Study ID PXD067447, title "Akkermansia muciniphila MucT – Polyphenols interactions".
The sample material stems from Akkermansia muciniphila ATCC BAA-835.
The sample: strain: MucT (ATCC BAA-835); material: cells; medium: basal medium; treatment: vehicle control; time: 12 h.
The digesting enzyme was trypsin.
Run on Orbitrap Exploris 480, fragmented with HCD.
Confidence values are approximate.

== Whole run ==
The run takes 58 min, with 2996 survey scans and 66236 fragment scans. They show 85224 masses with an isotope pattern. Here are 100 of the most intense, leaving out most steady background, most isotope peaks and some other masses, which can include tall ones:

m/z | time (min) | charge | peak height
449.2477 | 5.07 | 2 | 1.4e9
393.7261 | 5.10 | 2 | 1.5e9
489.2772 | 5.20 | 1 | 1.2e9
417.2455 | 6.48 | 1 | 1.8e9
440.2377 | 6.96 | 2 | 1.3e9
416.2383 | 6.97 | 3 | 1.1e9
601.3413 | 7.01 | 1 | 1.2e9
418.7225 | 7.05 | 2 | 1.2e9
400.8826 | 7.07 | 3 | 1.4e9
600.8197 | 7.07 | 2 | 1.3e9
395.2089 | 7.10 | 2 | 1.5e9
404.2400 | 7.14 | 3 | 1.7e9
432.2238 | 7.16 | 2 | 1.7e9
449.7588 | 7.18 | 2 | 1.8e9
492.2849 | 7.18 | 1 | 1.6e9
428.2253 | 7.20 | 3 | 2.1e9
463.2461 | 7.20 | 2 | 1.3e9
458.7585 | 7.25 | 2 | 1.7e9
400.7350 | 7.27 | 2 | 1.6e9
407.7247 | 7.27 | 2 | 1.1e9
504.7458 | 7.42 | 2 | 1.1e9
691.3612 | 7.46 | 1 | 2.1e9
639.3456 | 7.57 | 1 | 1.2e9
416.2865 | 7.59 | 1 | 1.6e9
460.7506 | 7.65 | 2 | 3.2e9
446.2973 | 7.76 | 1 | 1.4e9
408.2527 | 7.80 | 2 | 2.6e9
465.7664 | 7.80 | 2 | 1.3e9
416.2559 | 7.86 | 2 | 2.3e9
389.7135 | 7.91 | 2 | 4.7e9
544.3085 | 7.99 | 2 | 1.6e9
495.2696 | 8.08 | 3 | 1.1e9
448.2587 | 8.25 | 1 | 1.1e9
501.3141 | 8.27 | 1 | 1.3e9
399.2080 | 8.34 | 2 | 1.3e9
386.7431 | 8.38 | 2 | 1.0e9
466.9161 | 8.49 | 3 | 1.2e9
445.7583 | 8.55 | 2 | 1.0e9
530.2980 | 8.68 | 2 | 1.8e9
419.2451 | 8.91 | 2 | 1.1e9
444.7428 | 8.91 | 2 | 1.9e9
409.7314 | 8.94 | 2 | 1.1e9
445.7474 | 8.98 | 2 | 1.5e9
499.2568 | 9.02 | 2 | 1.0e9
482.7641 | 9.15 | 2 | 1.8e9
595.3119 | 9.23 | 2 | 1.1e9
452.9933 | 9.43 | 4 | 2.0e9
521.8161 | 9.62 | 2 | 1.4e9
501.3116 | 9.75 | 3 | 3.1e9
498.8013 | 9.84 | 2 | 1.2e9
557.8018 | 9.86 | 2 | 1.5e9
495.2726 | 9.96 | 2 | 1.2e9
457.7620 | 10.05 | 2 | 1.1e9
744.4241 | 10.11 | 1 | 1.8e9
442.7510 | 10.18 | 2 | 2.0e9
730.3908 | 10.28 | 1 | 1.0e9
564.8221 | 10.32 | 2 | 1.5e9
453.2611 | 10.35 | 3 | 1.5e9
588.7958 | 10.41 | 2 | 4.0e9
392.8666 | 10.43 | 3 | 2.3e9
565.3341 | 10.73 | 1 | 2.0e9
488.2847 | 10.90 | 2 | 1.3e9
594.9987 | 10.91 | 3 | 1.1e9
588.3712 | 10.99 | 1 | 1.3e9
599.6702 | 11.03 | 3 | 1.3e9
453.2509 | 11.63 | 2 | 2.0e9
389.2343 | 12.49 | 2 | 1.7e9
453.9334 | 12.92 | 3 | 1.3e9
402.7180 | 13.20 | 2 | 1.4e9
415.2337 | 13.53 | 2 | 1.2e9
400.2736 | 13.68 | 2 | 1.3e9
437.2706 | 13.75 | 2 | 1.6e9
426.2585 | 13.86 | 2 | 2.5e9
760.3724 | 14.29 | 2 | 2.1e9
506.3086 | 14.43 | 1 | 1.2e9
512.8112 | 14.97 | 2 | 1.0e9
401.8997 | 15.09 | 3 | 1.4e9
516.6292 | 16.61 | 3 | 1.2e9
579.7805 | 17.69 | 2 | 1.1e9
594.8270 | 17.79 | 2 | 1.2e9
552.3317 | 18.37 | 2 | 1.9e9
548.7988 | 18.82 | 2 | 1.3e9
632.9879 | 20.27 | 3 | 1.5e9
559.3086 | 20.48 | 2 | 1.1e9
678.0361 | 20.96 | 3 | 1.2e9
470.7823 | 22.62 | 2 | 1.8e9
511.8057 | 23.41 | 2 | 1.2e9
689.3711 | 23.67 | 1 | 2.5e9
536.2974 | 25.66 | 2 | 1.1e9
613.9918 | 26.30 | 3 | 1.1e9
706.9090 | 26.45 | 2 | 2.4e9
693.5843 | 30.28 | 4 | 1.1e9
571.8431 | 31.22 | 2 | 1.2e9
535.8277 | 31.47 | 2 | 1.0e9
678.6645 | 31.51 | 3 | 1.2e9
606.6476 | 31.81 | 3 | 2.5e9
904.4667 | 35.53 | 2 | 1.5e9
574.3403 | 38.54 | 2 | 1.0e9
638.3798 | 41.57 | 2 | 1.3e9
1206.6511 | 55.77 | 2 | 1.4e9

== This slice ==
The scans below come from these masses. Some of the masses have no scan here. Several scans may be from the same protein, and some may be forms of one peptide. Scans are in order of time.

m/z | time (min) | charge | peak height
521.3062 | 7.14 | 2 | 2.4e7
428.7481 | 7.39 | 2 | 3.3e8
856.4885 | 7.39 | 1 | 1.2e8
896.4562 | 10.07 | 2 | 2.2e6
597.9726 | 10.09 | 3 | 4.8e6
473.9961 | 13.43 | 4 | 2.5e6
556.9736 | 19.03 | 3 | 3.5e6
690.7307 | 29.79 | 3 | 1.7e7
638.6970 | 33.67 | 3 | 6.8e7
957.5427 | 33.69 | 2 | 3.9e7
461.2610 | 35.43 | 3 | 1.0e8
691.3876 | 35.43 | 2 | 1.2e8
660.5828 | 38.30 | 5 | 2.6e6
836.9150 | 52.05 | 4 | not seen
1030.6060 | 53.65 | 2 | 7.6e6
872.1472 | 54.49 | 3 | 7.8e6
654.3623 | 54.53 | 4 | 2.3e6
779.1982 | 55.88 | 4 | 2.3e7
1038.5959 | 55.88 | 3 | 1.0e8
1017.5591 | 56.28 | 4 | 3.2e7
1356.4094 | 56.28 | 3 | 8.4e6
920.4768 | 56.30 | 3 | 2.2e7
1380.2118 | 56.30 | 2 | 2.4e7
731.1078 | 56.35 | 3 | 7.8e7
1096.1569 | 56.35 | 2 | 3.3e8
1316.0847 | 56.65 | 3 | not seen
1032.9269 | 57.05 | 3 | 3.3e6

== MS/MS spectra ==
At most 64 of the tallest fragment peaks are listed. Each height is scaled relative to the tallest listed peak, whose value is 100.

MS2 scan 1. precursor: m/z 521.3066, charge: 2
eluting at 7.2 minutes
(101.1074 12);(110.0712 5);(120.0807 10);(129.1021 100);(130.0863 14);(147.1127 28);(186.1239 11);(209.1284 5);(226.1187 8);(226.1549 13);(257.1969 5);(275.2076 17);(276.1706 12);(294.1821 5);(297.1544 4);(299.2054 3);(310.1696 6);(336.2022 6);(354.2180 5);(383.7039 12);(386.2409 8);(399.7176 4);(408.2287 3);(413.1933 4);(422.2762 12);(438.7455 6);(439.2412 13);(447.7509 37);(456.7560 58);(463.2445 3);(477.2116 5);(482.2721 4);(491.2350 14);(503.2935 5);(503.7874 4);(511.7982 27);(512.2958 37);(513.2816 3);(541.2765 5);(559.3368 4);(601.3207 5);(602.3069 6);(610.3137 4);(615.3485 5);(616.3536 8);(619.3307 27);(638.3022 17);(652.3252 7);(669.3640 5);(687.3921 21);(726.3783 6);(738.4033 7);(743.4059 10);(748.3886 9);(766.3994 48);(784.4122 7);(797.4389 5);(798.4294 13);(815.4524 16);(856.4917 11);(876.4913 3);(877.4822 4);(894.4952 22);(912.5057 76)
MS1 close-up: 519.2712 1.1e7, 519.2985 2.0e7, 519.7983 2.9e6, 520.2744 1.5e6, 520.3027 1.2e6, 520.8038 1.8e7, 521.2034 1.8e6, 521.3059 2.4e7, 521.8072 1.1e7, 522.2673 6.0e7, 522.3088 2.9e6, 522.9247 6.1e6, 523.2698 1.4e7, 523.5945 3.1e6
Peptide call: GKIQQTPAAK
Conf.: 99%
Not ruled out: nothing close
Protein: Type II secretion system protein (Amuc_1584, B2ULL7)
What each peak is: y1 (147.1127), y4 (386.2409), y6 (615.3485), y7 (743.4059), y8 (856.4917), b2 (186.1239), b3 (299.2054), y1-H2O (129.1021), y1-NH3 (130.0863), y7-NH3 (726.3783), b9-H2O (877.4822), prec-H2O++ (512.2958), K immonium (101.1074)

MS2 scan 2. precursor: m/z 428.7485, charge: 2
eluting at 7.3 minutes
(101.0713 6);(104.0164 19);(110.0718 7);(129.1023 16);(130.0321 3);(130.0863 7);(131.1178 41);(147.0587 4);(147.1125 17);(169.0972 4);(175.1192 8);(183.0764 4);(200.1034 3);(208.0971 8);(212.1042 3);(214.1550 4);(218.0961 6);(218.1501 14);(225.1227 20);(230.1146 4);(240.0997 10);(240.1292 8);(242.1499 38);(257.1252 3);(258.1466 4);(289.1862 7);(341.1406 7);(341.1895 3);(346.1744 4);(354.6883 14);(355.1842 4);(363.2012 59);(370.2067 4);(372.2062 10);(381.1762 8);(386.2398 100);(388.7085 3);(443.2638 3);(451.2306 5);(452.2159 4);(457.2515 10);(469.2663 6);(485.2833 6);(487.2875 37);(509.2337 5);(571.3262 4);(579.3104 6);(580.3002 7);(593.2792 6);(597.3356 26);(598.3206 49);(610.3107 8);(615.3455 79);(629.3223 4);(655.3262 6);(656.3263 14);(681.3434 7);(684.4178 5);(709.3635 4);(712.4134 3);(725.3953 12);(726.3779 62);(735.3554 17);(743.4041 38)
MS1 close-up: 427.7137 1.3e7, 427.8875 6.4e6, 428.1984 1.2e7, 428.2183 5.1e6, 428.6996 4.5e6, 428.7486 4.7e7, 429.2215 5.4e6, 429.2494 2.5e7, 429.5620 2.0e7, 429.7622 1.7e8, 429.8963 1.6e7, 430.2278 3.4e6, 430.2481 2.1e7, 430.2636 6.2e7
Relative to scan 1, this peptide measures about 185.12 Da lighter. Recurring here: scan 1's y1, y4, y6 and y7.
Peptide call: IQQTPAAK
Conf.: 99%
Not ruled out: nothing close
Protein: Type II secretion system protein (Amuc_1584, B2ULL7)
What each peak is: y1 (147.1125), y2 (218.1501), y3 (289.1862), y4 (386.2398), y5 (487.2875), y6 (615.3455), y7 (743.4041), y7++ (372.2062), b2 (242.1499), b3 (370.2067), y1-H2O (129.1023), y1-NH3 (130.0863), y6-H2O (597.3356), y6-NH3 (598.3206), y7-H2O (725.3953), y7-NH3 (726.3779), y7-H2O++ (363.2012), b2-NH3 (225.1227), a2 (214.1550), internal PA (169.0972), internal QT-H2O (212.1042), internal QT (230.1146), internal QQ (257.1252), Q immonium (101.0713)

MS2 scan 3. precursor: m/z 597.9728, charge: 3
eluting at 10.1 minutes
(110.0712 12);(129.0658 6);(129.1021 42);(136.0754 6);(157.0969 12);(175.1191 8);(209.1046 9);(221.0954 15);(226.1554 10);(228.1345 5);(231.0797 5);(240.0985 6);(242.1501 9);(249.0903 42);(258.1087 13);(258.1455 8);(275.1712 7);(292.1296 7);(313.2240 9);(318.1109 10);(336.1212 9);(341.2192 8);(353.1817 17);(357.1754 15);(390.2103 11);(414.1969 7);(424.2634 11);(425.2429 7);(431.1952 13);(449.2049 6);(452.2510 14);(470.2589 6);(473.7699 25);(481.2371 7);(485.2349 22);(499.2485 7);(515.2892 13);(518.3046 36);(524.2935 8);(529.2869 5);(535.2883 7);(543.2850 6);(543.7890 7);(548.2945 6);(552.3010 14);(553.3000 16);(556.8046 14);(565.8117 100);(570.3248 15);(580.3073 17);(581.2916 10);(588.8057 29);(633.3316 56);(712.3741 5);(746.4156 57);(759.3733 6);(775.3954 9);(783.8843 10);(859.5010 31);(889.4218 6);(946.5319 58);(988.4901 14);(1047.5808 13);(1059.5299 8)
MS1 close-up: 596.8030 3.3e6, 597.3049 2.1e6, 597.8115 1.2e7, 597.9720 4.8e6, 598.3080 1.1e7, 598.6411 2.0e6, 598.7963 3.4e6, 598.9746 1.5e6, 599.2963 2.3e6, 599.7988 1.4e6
Peptide call: PKYQYTALDHKGDQK
Conf.: 90%
Not ruled out: nothing close
Protein: Type II secretion system protein (Amuc_1584, B2ULL7)
What each peak is: y2 (275.1712), y6 (712.3741), y13++ (783.8843), b2 (226.1554), b13++ (759.3733), y1-H2O (129.1021), y2-NH3 (258.1455), H immonium (110.0712), Y immonium (136.0754)
Likely also present: M[+15.9949]TSLIDKNTR (2+, m/z 597.81): y1 (175.1191), b2 (249.0903), b3 (336.1212), y3 (390.2103), b4 (449.2049), y4 (518.3046), y5 (633.3316), y6 (746.4156), y7 (859.5010), y8 (946.5319), y9 (1047.5808)

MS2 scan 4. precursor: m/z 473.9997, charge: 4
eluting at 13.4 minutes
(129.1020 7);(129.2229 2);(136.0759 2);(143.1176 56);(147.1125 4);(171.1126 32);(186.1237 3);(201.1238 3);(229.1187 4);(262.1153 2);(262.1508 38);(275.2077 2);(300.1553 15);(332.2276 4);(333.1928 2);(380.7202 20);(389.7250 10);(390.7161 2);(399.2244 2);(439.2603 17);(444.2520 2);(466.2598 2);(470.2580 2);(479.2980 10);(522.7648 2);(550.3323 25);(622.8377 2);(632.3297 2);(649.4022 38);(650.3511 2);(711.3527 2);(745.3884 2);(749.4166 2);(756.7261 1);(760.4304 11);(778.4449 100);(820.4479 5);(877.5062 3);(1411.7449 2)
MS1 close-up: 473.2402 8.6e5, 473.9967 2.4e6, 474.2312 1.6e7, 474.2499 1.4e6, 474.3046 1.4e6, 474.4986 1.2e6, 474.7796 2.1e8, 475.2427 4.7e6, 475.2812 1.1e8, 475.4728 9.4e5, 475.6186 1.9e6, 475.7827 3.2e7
Peptide call: no peptide assigned
Part of the spectrum fits: AVEVAFGKK (2+, m/z 474.78): y1 (147.1125), b2 (171.1126), y2 (275.2077), b3 (300.1553), y3 (332.2276), b4 (399.2244), b5 (470.2580), y4 (479.2980), y5 (550.3323), y6 (649.4022), y7 (778.4449)

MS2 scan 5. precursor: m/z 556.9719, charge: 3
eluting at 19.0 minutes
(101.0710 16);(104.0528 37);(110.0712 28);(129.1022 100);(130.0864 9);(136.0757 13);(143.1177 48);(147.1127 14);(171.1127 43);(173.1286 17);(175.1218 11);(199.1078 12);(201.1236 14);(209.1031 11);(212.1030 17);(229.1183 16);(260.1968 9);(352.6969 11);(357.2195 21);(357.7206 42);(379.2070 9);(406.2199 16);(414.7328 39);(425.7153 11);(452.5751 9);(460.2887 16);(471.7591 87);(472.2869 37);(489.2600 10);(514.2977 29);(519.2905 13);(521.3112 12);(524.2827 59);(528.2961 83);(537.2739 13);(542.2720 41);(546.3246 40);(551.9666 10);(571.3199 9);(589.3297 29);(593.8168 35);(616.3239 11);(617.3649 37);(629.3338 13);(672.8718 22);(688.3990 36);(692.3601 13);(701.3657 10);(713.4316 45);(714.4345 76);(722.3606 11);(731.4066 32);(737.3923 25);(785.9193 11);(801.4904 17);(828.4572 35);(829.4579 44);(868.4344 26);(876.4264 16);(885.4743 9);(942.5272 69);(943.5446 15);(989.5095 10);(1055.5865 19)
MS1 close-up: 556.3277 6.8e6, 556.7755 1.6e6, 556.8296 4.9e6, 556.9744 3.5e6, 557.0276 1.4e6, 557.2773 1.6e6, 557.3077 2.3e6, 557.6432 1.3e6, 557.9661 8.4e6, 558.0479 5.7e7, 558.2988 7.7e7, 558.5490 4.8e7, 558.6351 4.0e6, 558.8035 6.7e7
Peptide call: AHGLYPTQIVEAGKGK
Conf.: 99%
Not ruled out: nothing close
Protein: Type II secretion system protein (Amuc_1584, B2ULL7)
What each peak is: y1 (147.1127), y5 (460.2887), y6 (589.3297), y7 (688.3990), y8 (801.4904), b2 (209.1031), b4 (379.2070), b5 (542.2720), b8 (868.4344), y1-H2O (129.1022), y1-NH3 (130.0864), y6-H2O (571.3199), b7-H2O (722.3606), b8-H2O++ (425.7153), Q immonium (101.0710), H immonium (110.0712), Y immonium (136.0757)

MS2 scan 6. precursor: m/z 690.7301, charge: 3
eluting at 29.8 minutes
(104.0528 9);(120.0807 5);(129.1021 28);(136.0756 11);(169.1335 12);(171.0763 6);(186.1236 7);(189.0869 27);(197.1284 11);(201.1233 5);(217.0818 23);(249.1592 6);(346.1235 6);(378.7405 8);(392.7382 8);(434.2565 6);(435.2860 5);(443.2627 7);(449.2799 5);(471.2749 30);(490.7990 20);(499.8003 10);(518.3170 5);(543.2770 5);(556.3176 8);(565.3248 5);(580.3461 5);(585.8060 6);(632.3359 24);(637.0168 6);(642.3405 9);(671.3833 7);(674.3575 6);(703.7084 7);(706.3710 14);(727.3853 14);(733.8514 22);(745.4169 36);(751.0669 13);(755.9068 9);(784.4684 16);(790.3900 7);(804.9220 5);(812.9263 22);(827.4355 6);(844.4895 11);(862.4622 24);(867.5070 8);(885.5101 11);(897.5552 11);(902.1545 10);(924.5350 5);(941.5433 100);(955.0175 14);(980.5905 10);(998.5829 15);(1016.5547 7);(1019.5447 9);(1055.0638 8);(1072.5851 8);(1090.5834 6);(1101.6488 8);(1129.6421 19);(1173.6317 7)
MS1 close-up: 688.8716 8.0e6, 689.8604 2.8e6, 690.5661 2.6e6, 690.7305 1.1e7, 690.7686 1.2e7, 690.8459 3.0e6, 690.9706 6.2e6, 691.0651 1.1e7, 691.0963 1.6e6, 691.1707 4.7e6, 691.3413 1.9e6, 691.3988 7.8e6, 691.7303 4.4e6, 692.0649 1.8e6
Peptide call: RKIDSALLTMPVIGNVQSK
Conf.: 90%
Not ruled out: nothing close
Protein: Type II secretion system protein (Amuc_1584, B2ULL7)
What each peak is: y6 (632.3359), y7 (745.4169), y8 (844.4895), y9 (941.5433), y9++ (471.2749), y10 (1072.5851), y11 (1173.6317), b6 (671.3833), b7 (784.4684), b7++ (392.7382), b8 (897.5552), b8++ (449.2799), b9++ (499.8003), b10 (1129.6421), b10++ (565.3248), y1-H2O (129.1021), y4-H2O (443.2627), b9-H2O (980.5905), b9-H2O++ (490.7990), b10-H2O++ (556.3176), a10 (1101.6488), internal PV-CO (169.1335), internal PV (197.1284), internal PVIGNV (580.3461), M immonium (104.0528)

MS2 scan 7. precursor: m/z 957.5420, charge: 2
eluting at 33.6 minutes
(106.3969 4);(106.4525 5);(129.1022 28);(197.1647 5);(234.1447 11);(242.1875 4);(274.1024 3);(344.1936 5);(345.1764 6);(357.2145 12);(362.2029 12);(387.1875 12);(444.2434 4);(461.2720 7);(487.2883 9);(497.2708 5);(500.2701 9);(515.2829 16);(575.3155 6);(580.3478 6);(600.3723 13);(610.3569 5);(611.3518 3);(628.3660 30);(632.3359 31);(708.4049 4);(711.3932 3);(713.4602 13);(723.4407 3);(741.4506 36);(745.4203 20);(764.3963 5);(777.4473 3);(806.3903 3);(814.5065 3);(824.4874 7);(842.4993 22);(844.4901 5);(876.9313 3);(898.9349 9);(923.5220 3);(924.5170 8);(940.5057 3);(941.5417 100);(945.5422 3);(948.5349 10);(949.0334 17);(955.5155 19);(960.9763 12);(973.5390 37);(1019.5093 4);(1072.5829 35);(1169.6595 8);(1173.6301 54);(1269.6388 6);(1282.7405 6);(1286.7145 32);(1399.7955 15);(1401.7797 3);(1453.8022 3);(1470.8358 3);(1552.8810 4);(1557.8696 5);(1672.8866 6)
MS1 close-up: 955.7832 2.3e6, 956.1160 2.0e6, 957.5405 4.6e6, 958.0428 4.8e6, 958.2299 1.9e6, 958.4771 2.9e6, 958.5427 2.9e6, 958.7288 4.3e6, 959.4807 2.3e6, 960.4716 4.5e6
Compared with scan 6, this peptide measures about 156.10 Da lighter. The peaks in common include that scan's y6, y7, y8, y9, y10 and y11. Shifted by that mass: that scan's b6 to 515.2829 (b5 here), b7 to 628.3660 (b6 here), b8 to 741.4506 (b7 here), b10 to 973.5390 (b9 here).
Peptide call: KIDSALLTMPVIGNVQSK
Conf.: 99%
Not ruled out: nothing close
Protein: Type II secretion system protein (Amuc_1584, B2ULL7)
What each peak is: y2 (234.1447), y3 (362.2029), y4 (461.2720), y5 (575.3155), y6 (632.3359), y7 (745.4203), y8 (844.4901), y9 (941.5417), y10 (1072.5829), y11 (1173.6301), y12 (1286.7145), y13 (1399.7955), y14 (1470.8358), y15 (1557.8696), y16 (1672.8866), b2 (242.1875), b3 (357.2145), b4 (444.2434), b5 (515.2829), b6 (628.3660), b7 (741.4506), b8 (842.4993), b9 (973.5390), b11 (1169.6595), b12 (1282.7405), b14 (1453.8022), b15 (1552.8810), y1-H2O (129.1022), y3-H2O (344.1936), y3-NH3 (345.1764), y9-NH3 (924.5170), b5-H2O (497.2708), b6-H2O (610.3569), b7-H2O (723.4407), b8-H2O (824.4874), a5 (487.2883), a6 (600.3723), a7 (713.4602), a8 (814.5065), a9 (945.5422), prec-H2O++ (948.5349), prec-NH3++ (949.0334), internal DSA (274.1024), internal IDSA (387.1875), internal PVIGNV (580.3478)

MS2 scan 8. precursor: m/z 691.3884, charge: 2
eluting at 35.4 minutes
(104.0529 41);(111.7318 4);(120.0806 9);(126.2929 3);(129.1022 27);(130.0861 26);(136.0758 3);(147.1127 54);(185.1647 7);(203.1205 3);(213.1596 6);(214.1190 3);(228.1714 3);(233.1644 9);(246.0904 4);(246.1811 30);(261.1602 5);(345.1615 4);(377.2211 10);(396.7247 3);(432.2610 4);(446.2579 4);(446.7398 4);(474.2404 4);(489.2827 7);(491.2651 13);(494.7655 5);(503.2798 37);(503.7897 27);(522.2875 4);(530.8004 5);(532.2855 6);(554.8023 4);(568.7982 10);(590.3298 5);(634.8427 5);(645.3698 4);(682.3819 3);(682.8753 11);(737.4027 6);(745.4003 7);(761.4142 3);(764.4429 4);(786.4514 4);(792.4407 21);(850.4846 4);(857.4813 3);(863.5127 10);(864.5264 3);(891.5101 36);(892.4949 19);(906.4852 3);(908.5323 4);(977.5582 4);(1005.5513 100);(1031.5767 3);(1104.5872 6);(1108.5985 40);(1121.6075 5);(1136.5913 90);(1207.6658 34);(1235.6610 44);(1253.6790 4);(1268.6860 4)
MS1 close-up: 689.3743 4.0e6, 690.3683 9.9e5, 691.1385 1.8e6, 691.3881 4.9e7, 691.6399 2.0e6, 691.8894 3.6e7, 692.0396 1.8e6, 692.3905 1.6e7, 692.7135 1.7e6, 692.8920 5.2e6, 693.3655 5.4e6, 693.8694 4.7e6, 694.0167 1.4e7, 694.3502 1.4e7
Peptide call: IFDRLFVNMVK
Conf.: 99%
Not ruled out: nothing close
Protein: Type II secretion system protein (Amuc_1584, B2ULL7)
What each peak is: y1 (147.1127), y2 (246.1811), y3 (377.2211), y4 (491.2651), y5 (590.3298), y6 (737.4027), y7 (850.4846), y8++ (503.7897), y9 (1121.6075), y10 (1268.6860), y10++ (634.8427), b2 (261.1602), b4 (532.2855), b5 (645.3698), b6 (792.4407), b6++ (396.7247), b7 (891.5101), b7++ (446.2579), b8 (1005.5513), b8++ (503.2798), b9 (1136.5913), b9++ (568.7982), b10 (1235.6610), y1-H2O (129.1022), y1-NH3 (130.0861), y2-H2O (228.1714), y4-NH3 (474.2404), y9-NH3 (1104.5872), b8-NH3++ (494.7655), a2 (233.1644), a6 (764.4429), a7 (863.5127), a8 (977.5582), a9 (1108.5985), a10 (1207.6658), prec-H2O++ (682.3819), prec-NH3++ (682.8753), internal VN (214.1190), internal NM (246.0904), internal VNM (345.1615), M immonium (104.0529), F immonium (120.0806)

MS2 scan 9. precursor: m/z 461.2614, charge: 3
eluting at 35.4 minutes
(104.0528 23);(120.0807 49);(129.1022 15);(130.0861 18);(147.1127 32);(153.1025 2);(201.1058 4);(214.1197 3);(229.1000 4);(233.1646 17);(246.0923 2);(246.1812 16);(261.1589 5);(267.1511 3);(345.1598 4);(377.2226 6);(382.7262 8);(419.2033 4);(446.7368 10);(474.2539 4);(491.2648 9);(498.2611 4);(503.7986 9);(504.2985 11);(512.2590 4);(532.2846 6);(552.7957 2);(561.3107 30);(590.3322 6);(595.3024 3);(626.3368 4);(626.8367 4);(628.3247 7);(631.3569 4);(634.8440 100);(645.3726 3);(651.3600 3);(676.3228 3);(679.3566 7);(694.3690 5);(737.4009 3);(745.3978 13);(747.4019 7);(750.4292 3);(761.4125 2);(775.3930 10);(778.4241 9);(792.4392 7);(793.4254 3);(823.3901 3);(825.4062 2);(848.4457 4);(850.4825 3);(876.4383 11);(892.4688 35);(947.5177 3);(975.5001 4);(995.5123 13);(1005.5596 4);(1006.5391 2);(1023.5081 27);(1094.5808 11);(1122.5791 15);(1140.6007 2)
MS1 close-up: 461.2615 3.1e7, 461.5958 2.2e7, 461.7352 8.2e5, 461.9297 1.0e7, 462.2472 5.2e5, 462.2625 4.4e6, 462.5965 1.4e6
Same neutral mass as scan 8, in a different charge state and at about the same time. Recurring here: scan 8's y2, y3, y4, y5, y6, y7, y8++ and y10++.
Peptide call: IFDRLFVNMVK
Conf.: 99%
Not ruled out: nothing close
Protein: Type II secretion system protein (Amuc_1584, B2ULL7)
What each peak is: y1 (147.1127), y2 (246.1812), y3 (377.2226), y4 (491.2648), y5 (590.3322), y6 (737.4009), y7 (850.4825), y8++ (503.7986), y9++ (561.3107), y10++ (634.8440), b2 (261.1589), b4 (532.2846), b5 (645.3726), b6 (792.4392), b8 (1005.5596), y1-H2O (129.1022), y1-NH3 (130.0861), y9-NH3++ (552.7957), y10-NH3++ (626.3368), a2 (233.1646), internal VN (214.1197), internal NM (246.0923), internal VNM (345.1598), internal FDR (419.2033), M immonium (104.0528), F immonium (120.0807), y8++ M+1 (504.2985), y10-NH3++ M+1 (626.8367)

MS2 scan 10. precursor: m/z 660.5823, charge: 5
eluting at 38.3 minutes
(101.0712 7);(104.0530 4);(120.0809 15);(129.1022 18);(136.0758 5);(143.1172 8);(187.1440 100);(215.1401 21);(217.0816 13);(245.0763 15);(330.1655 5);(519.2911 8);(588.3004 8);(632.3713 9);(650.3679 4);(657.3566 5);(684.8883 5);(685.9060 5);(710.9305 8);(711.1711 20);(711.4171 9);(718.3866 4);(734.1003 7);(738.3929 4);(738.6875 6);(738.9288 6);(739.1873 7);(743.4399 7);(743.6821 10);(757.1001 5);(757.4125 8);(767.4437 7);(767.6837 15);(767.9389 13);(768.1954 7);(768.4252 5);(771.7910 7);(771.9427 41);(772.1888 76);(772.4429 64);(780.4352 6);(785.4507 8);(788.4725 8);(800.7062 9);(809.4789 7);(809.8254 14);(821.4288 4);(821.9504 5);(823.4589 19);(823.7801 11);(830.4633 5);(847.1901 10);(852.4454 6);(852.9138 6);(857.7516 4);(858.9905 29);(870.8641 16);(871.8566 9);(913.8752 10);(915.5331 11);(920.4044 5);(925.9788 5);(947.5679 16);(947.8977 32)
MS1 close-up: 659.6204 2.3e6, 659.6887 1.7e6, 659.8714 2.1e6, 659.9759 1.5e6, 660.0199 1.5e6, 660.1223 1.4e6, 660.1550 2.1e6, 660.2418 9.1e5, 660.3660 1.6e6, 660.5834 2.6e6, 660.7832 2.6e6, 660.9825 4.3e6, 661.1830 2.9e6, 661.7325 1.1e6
Peptide call: unknown

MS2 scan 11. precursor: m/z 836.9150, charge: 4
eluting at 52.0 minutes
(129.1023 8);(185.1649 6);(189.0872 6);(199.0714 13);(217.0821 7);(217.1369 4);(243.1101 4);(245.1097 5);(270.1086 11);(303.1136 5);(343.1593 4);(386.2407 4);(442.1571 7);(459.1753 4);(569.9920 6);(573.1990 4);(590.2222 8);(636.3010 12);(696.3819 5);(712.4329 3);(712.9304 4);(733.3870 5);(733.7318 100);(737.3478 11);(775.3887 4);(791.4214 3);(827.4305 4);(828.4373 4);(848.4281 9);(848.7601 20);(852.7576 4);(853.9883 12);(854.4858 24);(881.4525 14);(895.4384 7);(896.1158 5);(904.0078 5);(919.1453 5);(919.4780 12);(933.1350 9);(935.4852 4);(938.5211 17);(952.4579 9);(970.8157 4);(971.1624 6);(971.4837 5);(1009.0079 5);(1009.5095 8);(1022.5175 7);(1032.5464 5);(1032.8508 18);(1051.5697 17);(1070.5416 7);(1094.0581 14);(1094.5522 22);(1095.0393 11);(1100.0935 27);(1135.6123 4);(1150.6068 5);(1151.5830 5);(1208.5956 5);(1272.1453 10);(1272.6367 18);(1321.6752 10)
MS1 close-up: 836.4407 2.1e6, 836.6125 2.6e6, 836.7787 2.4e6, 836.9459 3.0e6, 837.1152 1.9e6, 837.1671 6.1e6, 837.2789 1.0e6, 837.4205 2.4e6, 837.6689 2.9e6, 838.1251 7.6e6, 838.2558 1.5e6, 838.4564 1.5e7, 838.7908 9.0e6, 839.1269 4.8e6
Peptide call: DTAGNMIVGDAIGLIHDSVKEGESVVTPMSSSK
Conf.: 90%
Not ruled out: nothing close
Protein: Type II secretion system protein (Amuc_1584, B2ULL7)
What each peak is: y6 (636.3010), y7 (737.3478), y9 (935.4852), y10 (1022.5175), y11 (1151.5830), y12 (1208.5956), y18++ (952.4579), y19++ (1009.0079), y21++ (1094.0581), y22++ (1150.6068), y25++ (1272.1453), y25+++ (848.4281), y26++ (1321.6752), y26+++ (881.4525), y27+++ (919.1453), b2 (217.0821), b5 (459.1753), b6 (590.2222), y1-H2O (129.1023), b2-H2O (199.0714), b3-H2O (270.1086), b5-NH3 (442.1571), b6-NH3 (573.1990), a2 (189.0872), internal AGN (243.1101), internal GNM (303.1136), internal VGDA (343.1593), y25+++ M+1 (848.7601), y27+++ M+1 (919.4780), y19++ M+1 (1009.5095), y21++ M+1 (1094.5522), y25++ M+1 (1272.6367)

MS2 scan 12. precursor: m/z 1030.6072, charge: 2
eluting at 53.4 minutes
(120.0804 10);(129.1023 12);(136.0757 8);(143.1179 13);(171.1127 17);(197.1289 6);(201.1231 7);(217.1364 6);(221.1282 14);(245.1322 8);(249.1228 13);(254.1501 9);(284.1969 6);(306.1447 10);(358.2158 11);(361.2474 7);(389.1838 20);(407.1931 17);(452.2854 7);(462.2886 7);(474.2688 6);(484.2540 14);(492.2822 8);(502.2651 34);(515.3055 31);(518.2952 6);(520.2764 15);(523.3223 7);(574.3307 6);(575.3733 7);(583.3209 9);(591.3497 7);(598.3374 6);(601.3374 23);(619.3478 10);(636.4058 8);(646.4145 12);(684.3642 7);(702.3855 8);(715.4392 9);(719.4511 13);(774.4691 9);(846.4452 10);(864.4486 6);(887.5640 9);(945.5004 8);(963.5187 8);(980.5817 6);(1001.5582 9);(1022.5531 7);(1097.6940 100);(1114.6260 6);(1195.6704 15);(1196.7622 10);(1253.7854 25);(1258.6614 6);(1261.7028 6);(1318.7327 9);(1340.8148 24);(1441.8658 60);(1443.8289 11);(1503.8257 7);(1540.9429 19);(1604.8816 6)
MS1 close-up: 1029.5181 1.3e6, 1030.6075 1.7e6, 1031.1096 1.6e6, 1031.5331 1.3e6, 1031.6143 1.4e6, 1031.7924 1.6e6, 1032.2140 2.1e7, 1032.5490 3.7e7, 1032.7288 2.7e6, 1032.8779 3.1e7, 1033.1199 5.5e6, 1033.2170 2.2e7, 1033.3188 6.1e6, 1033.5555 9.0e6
Peptide call: TFGTLVTSGVPILQALTITK
Conf.: 99%
Not ruled out: nothing close
Protein: Type II secretion system protein (Amuc_1584, B2ULL7)
What each peak is: y3 (361.2474), y4 (462.2886), y5 (575.3733), y6 (646.4145), y7 (774.4691), y8 (887.5640), y10 (1097.6940), y11 (1196.7622), y12 (1253.7854), y13 (1340.8148), y14 (1441.8658), y15 (1540.9429), b2 (249.1228), b3 (306.1447), b4 (407.1931), b5 (520.2764), b6 (619.3478), b9 (864.4486), b10 (963.5187), y1-H2O (129.1023), b4-H2O (389.1838), b5-H2O (502.2651), b6-H2O (601.3374), b7-H2O (702.3855), b9-H2O (846.4452), b10-H2O (945.5004), a2 (221.1282), a5 (492.2822), a6 (591.3497), internal VP (197.1289), internal VT (201.1231), internal GVP (254.1501), internal PILQ (452.2854), internal PILQA (523.3223), internal PILQAL (636.4058), F immonium (120.0804)

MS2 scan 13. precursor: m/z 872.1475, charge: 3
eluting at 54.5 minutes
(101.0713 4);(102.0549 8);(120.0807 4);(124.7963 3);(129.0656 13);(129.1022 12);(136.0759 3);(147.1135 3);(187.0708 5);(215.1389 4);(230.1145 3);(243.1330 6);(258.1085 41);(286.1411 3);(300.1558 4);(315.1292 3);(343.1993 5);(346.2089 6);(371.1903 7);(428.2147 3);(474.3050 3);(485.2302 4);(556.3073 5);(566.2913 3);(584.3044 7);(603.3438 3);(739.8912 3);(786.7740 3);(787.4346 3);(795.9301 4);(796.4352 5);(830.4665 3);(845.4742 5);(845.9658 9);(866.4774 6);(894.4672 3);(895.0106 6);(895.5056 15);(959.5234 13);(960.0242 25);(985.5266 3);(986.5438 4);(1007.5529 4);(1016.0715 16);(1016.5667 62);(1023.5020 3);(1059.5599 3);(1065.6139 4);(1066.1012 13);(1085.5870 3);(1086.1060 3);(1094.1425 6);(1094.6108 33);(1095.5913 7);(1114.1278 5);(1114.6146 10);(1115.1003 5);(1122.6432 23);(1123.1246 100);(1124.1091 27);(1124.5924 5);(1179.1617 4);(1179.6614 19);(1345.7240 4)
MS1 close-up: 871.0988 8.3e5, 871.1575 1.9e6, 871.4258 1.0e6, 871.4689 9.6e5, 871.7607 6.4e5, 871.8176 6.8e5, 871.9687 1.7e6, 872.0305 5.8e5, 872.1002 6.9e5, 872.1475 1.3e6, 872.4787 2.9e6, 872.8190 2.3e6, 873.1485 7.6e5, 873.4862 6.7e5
Peptide call: AGELGGVLEVVLNRLAEYQEKAQK
Conf.: 99%
Not ruled out: nothing close
Protein: Type II secretion system protein (Amuc_1584, B2ULL7)
What each peak is: y1 (147.1135), y3 (346.2089), y4 (474.3050), y5 (603.3438), y7 (894.4672), y8 (1023.5020), y13++ (795.9301), y14++ (845.4742), y15++ (895.0106), y16++ (959.5234), y17++ (1016.0715), y18++ (1065.6139), y20++ (1122.6432), y21++ (1179.1617), b2 (129.0656), b3 (258.1085), b4 (371.1903), b5 (428.2147), b6 (485.2302), b7 (584.3044), y1-H2O (129.1022), y11-H2O (1345.7240), y13-NH3++ (787.4346), y17-NH3++ (1007.5529), y19-NH3++ (1085.5870), y20-NH3++ (1114.1278), b7-H2O (566.2913), a2 (101.0713), a3 (230.1145), a4 (343.1993), a7 (556.3073), prec-NH3+++ (866.4774), internal GEL (300.1558), E immonium (102.0549), Y immonium (136.0759), y13++ M+1 (796.4352), y16++ M+1 (960.0242)

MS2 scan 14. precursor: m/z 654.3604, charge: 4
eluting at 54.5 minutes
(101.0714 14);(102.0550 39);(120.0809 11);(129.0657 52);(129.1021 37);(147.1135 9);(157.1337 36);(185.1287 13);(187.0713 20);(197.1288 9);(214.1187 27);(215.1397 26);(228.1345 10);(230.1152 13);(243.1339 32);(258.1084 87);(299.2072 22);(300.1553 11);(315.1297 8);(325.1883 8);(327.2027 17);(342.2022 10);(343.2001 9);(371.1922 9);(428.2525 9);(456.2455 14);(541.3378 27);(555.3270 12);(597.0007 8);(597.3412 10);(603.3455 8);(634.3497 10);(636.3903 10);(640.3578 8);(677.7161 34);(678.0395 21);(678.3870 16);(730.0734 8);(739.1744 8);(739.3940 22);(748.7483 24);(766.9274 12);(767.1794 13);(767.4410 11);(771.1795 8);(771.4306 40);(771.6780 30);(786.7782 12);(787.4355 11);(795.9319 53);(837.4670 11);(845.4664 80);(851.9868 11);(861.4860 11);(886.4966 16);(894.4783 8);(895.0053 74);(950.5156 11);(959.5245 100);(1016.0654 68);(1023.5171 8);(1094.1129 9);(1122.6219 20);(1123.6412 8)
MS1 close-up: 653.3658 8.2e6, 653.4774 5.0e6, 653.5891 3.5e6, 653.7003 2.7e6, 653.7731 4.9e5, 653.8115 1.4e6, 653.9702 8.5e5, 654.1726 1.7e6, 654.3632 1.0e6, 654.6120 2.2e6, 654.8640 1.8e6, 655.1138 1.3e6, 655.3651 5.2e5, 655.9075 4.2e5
Same neutral mass as scan 13, at another charge and at about the same time. Recurring here: scan 13's y7, y8, y13++, y14++, y15++, y16++, y17++ and y20++.
Peptide call: AGELGGVLEVVLNRLAEYQEKAQK
Conf.: 99%
Not ruled out: nothing close
Protein: Type II secretion system protein (Amuc_1584, B2ULL7)
What each peak is: y1 (147.1135), y5 (603.3455), y7 (894.4783), y8 (1023.5171), y12++ (739.3940), y13++ (795.9319), y14++ (845.4664), y15++ (895.0053), y15+++ (597.0007), y16++ (959.5245), y17++ (1016.0654), y17+++ (677.7161), y19++ (1094.1129), y20++ (1122.6219), y20+++ (748.7483), b2 (129.0657), b3 (258.1084), b4 (371.1922), y1-H2O (129.1021), y15-NH3++ (886.4966), y16-H2O++ (950.5156), b17-H2O++ (851.9868), a2 (101.0714), a3 (230.1152), a4 (343.2001), internal LA-CO (157.1337), internal LA (185.1287), internal GE (187.0713), internal GGV (214.1187), internal EL-CO (215.1397), internal LN (228.1345), internal EL (243.1339), internal GEL (300.1553), internal VLN (327.2027), internal VLE (342.2022), E immonium (102.0550)

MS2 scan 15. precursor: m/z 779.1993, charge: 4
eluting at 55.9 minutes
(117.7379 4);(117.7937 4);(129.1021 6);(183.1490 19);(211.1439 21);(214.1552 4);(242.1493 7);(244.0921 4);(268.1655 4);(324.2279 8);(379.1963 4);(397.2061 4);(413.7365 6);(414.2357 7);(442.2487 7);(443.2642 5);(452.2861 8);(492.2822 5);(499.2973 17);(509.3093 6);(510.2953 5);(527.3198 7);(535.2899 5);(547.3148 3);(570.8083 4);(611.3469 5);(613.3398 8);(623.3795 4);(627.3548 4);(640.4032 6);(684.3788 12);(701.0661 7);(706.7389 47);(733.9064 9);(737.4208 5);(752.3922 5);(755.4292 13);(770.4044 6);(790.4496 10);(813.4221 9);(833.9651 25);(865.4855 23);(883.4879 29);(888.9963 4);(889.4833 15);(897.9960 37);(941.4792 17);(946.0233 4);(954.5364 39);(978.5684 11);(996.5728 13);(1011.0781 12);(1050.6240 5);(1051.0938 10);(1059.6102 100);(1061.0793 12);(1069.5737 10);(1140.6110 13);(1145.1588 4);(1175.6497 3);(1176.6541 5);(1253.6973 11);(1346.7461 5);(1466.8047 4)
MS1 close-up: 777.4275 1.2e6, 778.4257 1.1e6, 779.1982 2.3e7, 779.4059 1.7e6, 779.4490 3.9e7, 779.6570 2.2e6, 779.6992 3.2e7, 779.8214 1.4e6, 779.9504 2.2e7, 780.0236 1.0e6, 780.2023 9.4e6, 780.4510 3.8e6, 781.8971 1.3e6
Peptide call: QLATLIDAGLPLLQSLNVLAKQEANPNLR
Conf.: 99%
Not ruled out: nothing close
Protein: Type II secretion system protein (Amuc_1584, B2ULL7)
What each peak is: y4 (499.2973), y5 (613.3398), y6 (684.3788), y7 (813.4221), y8 (941.4792), y9 (1069.5737), y9++ (535.2899), y10 (1140.6110), y10++ (570.8083), y11 (1253.6973), y11++ (627.3548), y13 (1466.8047), y13++ (733.9064), y14++ (790.4496), y15++ (833.9651), y16++ (897.9960), y17++ (954.5364), y18++ (1011.0781), y19++ (1059.6102), y19+++ (706.7389), b2 (242.1493), b4 (414.2357), b5 (527.3198), b6 (640.4032), b7 (755.4292), b9 (883.4879), b10 (996.5728), y16-H2O++ (888.9963), y16-NH3++ (889.4833), y17-NH3++ (946.0233), y19-NH3++ (1051.0938), b4-NH3 (397.2061), b5-H2O (509.3093), b5-NH3 (510.2953), b6-NH3 (623.3795), b7-H2O (737.4208), b9-H2O (865.4855), b10-H2O (978.5684), a2 (214.1552), internal LP-CO (183.1490), internal LP (211.1439), internal DAG (244.0921), internal GLP (268.1655), internal LPL (324.2279), internal PLLQ (452.2861)

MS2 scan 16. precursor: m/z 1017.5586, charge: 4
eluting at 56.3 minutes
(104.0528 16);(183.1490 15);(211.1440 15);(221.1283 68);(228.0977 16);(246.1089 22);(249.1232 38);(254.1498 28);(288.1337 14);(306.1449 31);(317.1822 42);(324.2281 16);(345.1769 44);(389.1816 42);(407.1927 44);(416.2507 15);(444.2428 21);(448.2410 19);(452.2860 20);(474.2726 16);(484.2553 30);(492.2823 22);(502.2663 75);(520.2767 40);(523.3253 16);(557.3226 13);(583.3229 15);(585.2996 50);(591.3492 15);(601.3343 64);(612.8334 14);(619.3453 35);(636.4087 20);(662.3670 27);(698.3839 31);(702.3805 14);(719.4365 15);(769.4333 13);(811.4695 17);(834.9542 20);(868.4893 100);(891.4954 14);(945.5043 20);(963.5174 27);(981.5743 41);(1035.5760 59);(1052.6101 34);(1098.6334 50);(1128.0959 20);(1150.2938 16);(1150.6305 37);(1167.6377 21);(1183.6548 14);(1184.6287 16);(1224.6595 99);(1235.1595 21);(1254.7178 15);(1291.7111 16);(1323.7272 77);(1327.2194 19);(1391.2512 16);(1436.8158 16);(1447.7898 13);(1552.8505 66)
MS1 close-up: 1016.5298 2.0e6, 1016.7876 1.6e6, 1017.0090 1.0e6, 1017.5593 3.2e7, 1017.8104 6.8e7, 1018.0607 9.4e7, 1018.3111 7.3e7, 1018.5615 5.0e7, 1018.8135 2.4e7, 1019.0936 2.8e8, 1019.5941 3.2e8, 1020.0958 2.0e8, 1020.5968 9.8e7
Against scan 12, the neutral mass is about 2007.01 Da heavier. The peaks in common include scan 12's b2, b3, b4, b5, b6 and b10.
Peptide call: TFGTLVTSGVPILQALTITKDTAGNMIVGDAIGLIHDSVK
Conf.: 99%
Not ruled out: nothing close
Protein: Type II secretion system protein (Amuc_1584, B2ULL7)
What each peak is: y4 (448.2410), y5 (585.2996), y6 (698.3839), y7 (811.4695), y8 (868.4893), y9 (981.5743), y10 (1052.6101), y11 (1167.6377), y12 (1224.6595), y12++ (612.8334), y13 (1323.7272), y13++ (662.3670), y14 (1436.8158), y22++ (1128.0959), y23++ (1184.6287), y24++ (1235.1595), y26++ (1327.2194), y27++ (1391.2512), y28++ (1447.7898), y30++ (1552.8505), y30+++ (1035.5760), y34+++ (1150.2938), b2 (249.1232), b3 (306.1449), b4 (407.1927), b5 (520.2767), b6 (619.3453), b10 (963.5174), b3-H2O (288.1337), b4-H2O (389.1816), b5-H2O (502.2663), b6-H2O (601.3343), b7-H2O (702.3805), b10-H2O (945.5043), a2 (221.1283), a5 (492.2823), a6 (591.3492), internal PI-CO (183.1490), internal PI (211.1440), internal TSG-H2O (228.0977), internal TSG (246.1089), internal GVP (254.1498), internal PIL (324.2281), internal TKD (345.1769), internal PILQ (452.2860), internal PILQA (523.3253), internal PILQAL (636.4087), M immonium (104.0528), y34+++ M+1 (1150.6305)

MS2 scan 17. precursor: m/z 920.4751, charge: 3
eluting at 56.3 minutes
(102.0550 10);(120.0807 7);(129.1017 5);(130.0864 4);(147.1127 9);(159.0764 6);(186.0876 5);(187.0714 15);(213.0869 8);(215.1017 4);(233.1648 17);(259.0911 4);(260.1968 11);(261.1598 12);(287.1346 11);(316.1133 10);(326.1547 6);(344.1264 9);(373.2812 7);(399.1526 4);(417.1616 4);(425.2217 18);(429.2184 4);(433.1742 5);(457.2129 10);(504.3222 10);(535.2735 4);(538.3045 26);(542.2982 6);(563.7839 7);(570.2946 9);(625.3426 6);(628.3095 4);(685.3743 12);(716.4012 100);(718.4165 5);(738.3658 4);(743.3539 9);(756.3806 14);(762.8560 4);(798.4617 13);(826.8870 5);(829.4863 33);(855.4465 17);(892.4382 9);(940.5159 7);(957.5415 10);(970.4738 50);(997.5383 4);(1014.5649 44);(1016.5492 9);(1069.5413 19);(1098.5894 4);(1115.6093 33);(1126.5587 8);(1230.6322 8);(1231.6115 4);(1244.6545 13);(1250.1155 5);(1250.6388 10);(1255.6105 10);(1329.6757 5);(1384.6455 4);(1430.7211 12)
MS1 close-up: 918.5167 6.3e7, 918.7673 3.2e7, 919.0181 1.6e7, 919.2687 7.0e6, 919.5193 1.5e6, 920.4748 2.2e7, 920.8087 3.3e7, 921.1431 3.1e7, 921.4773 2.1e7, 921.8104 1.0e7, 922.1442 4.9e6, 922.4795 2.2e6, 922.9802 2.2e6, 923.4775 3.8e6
Peptide call: LFPPMVISMVDVGEETGQLPDMLLK
Conf.: 99%
Not ruled out: nothing close
Protein: Type II secretion system protein (Amuc_1584, B2ULL7)
What each peak is: y1 (147.1127), y2 (260.1968), y3 (373.2812), y4 (504.3222), y6 (716.4012), y7 (829.4863), y8 (957.5415), y9 (1014.5649), y11 (1244.6545), y13 (1430.7211), b2 (261.1598), b6 (685.3743), b7 (798.4617), b10 (1115.6093), b11 (1230.6322), y1-H2O (129.1017), y1-NH3 (130.0864), y8-NH3 (940.5159), y9-NH3 (997.5383), y10-NH3 (1098.5894), a2 (233.1648), internal TG (159.0764), internal GQ (186.0876), internal GE (187.0714), internal PD (213.0869), internal VD (215.1017), internal EE (259.0911), internal TGQ (287.1346), internal GEE (316.1133), internal PPM (326.1547), internal PDM (344.1264), internal GEET (417.1616), internal PPMV (425.2217), internal SMVD (433.1742), internal LPDM (457.2129), internal PPMVI (538.3045), internal PDMLL (570.2946), internal PPMVIS (625.3426), E immonium (102.0550), F immonium (120.0807)

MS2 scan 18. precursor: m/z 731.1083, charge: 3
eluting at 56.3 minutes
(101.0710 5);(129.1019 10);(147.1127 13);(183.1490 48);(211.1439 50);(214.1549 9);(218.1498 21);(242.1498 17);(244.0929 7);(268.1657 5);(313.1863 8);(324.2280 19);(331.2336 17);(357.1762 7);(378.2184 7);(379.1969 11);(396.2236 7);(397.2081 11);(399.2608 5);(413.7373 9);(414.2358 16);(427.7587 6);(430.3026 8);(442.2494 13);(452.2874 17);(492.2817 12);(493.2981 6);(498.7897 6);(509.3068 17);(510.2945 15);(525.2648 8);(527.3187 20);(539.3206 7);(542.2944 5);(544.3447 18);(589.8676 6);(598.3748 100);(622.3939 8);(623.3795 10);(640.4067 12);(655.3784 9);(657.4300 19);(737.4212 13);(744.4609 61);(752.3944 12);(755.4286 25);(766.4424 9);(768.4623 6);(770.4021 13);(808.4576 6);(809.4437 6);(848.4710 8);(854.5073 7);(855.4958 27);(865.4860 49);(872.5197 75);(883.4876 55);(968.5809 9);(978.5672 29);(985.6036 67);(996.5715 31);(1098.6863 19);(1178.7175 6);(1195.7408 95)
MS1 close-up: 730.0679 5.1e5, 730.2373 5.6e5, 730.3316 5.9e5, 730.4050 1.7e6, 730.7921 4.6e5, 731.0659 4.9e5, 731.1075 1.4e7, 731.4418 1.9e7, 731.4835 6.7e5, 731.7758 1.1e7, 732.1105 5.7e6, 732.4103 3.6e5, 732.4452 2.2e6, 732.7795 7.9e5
Relative to scan 15, the neutral mass is about 922.47 Da lighter. Shared peaks include scan 15's b2, b4, b5, b6, b7, b9 and b10. Moved by the same mass, divided by the ion's charge: scan 15's y9 to 147.1127 (y1 here), y10 to 218.1498 (y2 here), y11 to 331.2336 (y3 here), y13 to 544.3447 (y5 here), y19++ to 598.3748 (y11++ here).
Peptide call: QLATLIDAGLPLLQSLNVLAK
Conf.: 99%
Not ruled out: nothing close
Protein: Type II secretion system protein (Amuc_1584, B2ULL7)
What each peak is: y1 (147.1127), y2 (218.1498), y3 (331.2336), y4 (430.3026), y5 (544.3447), y6 (657.4300), y7 (744.4609), y8 (872.5197), y9 (985.6036), y10 (1098.6863), y11 (1195.7408), y11++ (598.3748), b2 (242.1498), b3 (313.1863), b4 (414.2358), b5 (527.3187), b6 (640.4067), b7 (755.4286), b9 (883.4876), b10 (996.5715), y1-H2O (129.1019), y8-H2O (854.5073), y8-NH3 (855.4958), y8-H2O++ (427.7587), y9-NH3 (968.5809), y11-NH3 (1178.7175), b4-H2O (396.2236), b4-NH3 (397.2081), b5-H2O (509.3068), b5-NH3 (510.2945), b6-H2O (622.3939), b6-NH3 (623.3795), b7-H2O (737.4212), b8-H2O (808.4576), b8-NH3 (809.4437), b10-H2O (978.5672), a1 (101.0710), a2 (214.1549), internal LP-CO (183.1490), internal LP (211.1439), internal DAG (244.0929), internal GLP (268.1657), internal LPL (324.2280), internal IDAG (357.1762), internal LATL (399.2608), internal PLLQ (452.2874), internal PLLQS (539.3206)

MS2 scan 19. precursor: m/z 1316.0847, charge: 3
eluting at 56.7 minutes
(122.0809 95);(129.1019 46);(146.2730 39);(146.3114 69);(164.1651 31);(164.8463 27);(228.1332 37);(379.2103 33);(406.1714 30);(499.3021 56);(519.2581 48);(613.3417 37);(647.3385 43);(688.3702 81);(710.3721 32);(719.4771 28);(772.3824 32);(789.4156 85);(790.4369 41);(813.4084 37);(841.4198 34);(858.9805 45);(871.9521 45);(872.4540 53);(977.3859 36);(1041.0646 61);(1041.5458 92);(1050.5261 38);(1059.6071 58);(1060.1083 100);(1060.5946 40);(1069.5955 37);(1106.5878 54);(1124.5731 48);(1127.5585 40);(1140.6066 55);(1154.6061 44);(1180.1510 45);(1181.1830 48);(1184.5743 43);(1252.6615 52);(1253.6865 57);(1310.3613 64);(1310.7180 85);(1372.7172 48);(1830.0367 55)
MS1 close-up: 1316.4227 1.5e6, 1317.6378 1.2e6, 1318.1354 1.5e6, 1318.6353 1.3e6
Relative to scan 15, the neutral mass is about 832.46 Da heavier. Shared peaks include scan 15's y4, y5, y7, y9, y10, y11, y14++ and y19++.
Peptide call: ALMIFTRQLATLIDAGLPLLQSLNVLAKQEANPNLR
Conf.: 90%
Not ruled out: nothing close
Protein: Type II secretion system protein (Amuc_1584, B2ULL7)
What each peak is: y4 (499.3021), y5 (613.3417), y7 (813.4084), y9 (1069.5955), y10 (1140.6066), y11 (1253.6865), y14++ (790.4369), y19++ (1059.6071), b34++ (1830.0367), y19++ M+1 (1060.1083)

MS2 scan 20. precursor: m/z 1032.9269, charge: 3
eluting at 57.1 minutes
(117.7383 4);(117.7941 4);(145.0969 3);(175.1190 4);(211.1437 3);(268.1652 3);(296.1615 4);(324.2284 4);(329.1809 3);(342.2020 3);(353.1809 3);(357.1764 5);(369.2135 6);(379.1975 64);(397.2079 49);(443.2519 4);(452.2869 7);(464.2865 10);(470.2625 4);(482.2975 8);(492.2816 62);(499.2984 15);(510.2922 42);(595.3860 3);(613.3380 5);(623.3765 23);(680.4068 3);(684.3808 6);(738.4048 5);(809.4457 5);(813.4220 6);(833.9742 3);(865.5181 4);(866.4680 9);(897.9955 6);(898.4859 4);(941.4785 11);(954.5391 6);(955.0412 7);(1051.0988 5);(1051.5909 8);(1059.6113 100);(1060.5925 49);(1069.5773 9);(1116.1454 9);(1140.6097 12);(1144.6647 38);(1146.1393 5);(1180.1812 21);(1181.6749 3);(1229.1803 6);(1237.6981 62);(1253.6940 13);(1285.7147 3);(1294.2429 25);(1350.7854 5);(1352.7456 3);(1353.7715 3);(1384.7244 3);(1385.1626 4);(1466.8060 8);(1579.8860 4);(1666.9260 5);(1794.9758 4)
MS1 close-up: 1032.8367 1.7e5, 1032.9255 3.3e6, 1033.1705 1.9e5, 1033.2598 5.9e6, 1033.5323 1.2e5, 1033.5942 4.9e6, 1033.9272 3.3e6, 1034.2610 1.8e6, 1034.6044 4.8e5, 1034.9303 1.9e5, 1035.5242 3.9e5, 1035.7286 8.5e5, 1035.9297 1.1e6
Relative to scan 15, this peptide measures about 17.01 Da lighter. Recurring here: scan 15's y9, y10, y11, y13, y15++, y16++, y17++ and y19++. Moved by the same mass: that scan's b7 to 738.4048, b9 to 866.4680.
Peptide call: [-17.0265]-QLATLIDAGLPLLQSLNVLAKQEANPNLR
Conf.: 90%
Not ruled out: nothing close
Protein: Type II secretion system protein (Amuc_1584, B2ULL7)
What each peak is: y1 (175.1190), y4 (499.2984), y5 (613.3380), y6 (684.3808), y7 (813.4220), y8 (941.4785), y9 (1069.5773), y10 (1140.6097), y11 (1253.6940), y12 (1352.7456), y13 (1466.8060), y14 (1579.8860), y15 (1666.9260), y15++ (833.9742), y16 (1794.9758), y16++ (897.9955), y17++ (954.5391), y19++ (1059.6113), y20++ (1116.1454), y21++ (1144.6647), y22++ (1180.1812), y23++ (1237.6981), y24++ (1294.2429), y25++ (1350.7854), b3 (296.1615), b4 (397.2079), b5 (510.2922), b6 (623.3765), b7 (738.4048), b8 (809.4457), b9 (866.4680), y19-NH3++ (1051.0988), y23-NH3++ (1229.1803), b4-H2O (379.1975), b5-H2O (492.2816), a3 (268.1652), a4 (369.2135), a5 (482.2975), a6 (595.3860), internal LP (211.1437), internal LPL (324.2284), internal LQS (329.1809), internal LID (342.2020), internal IDAG (357.1764), internal TLID (443.2519), internal PLLQ (452.2869), y17++ M+1 (955.0412)

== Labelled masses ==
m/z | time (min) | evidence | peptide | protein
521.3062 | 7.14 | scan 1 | GKIQQTPAAK | Type II secretion system protein (B2ULL7)
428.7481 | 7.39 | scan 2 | IQQTPAAK | Type II secretion system protein (B2ULL7)
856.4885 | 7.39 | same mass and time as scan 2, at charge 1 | IQQTPAAK | Type II secretion system protein (B2ULL7)
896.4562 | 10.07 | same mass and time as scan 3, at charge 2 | PKYQYTALDHKGDQK | Type II secretion system protein (B2ULL7)
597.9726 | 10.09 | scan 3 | PKYQYTALDHKGDQK | Type II secretion system protein (B2ULL7)
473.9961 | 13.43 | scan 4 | unassigned | -
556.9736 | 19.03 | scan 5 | AHGLYPTQIVEAGKGK | Type II secretion system protein (B2ULL7)
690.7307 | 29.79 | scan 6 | RKIDSALLTMPVIGNVQSK | Type II secretion system protein (B2ULL7)
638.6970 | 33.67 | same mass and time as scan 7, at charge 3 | KIDSALLTMPVIGNVQSK | Type II secretion system protein (B2ULL7)
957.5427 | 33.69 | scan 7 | KIDSALLTMPVIGNVQSK | Type II secretion system protein (B2ULL7)
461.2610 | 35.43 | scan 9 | IFDRLFVNMVK | Type II secretion system protein (B2ULL7)
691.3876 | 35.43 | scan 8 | IFDRLFVNMVK | Type II secretion system protein (B2ULL7)
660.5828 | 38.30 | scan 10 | unassigned | -
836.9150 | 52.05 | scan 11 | DTAGNMIVGDAIGLIHDSVKEGESVVTPMSSSK | Type II secretion system protein (B2ULL7)
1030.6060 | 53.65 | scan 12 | TFGTLVTSGVPILQALTITK | Type II secretion system protein (B2ULL7)
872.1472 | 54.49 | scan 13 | AGELGGVLEVVLNRLAEYQEKAQK | Type II secretion system protein (B2ULL7)
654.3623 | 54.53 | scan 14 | AGELGGVLEVVLNRLAEYQEKAQK | Type II secretion system protein (B2ULL7)
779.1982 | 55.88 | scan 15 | QLATLIDAGLPLLQSLNVLAKQEANPNLR | Type II secretion system protein (B2ULL7)
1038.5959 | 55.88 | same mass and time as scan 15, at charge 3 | QLATLIDAGLPLLQSLNVLAKQEANPNLR | Type II secretion system protein (B2ULL7)
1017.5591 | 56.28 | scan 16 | TFGTLVTSGVPILQALTITKDTAGNMIVGDAIGLIHDSVK | Type II secretion system protein (B2ULL7)
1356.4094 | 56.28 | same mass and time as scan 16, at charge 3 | TFGTLVTSGVPILQALTITKDTAGNMIVGDAIGLIHDSVK | Type II secretion system protein (B2ULL7)
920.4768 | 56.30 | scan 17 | LFPPMVISMVDVGEETGQLPDMLLK | Type II secretion system protein (B2ULL7)
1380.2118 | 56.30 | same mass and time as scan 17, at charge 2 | LFPPMVISMVDVGEETGQLPDMLLK | Type II secretion system protein (B2ULL7)
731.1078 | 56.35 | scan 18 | QLATLIDAGLPLLQSLNVLAK | Type II secretion system protein (B2ULL7)
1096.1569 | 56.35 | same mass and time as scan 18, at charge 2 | QLATLIDAGLPLLQSLNVLAK | Type II secretion system protein (B2ULL7)
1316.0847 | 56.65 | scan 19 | ALMIFTRQLATLIDAGLPLLQSLNVLAKQEANPNLR | Type II secretion system protein (B2ULL7)
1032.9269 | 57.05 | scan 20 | [-17.0265]-QLATLIDAGLPLLQSLNVLAKQEANPNLR | Type II secretion system protein (B2ULL7)

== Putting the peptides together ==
- Scans 1, 2, 3, 5, 6, 7, 8, 9, 11, 12, 13, 14, 15, 16, 17, 18, 19 and 20: 15 peptides of Type II secretion system protein (Amuc_1584, B2ULL7). These scans cover residues 2-16, 34-57, 78-113, 139-173, 267-285 and 294-371 of its 422 residues.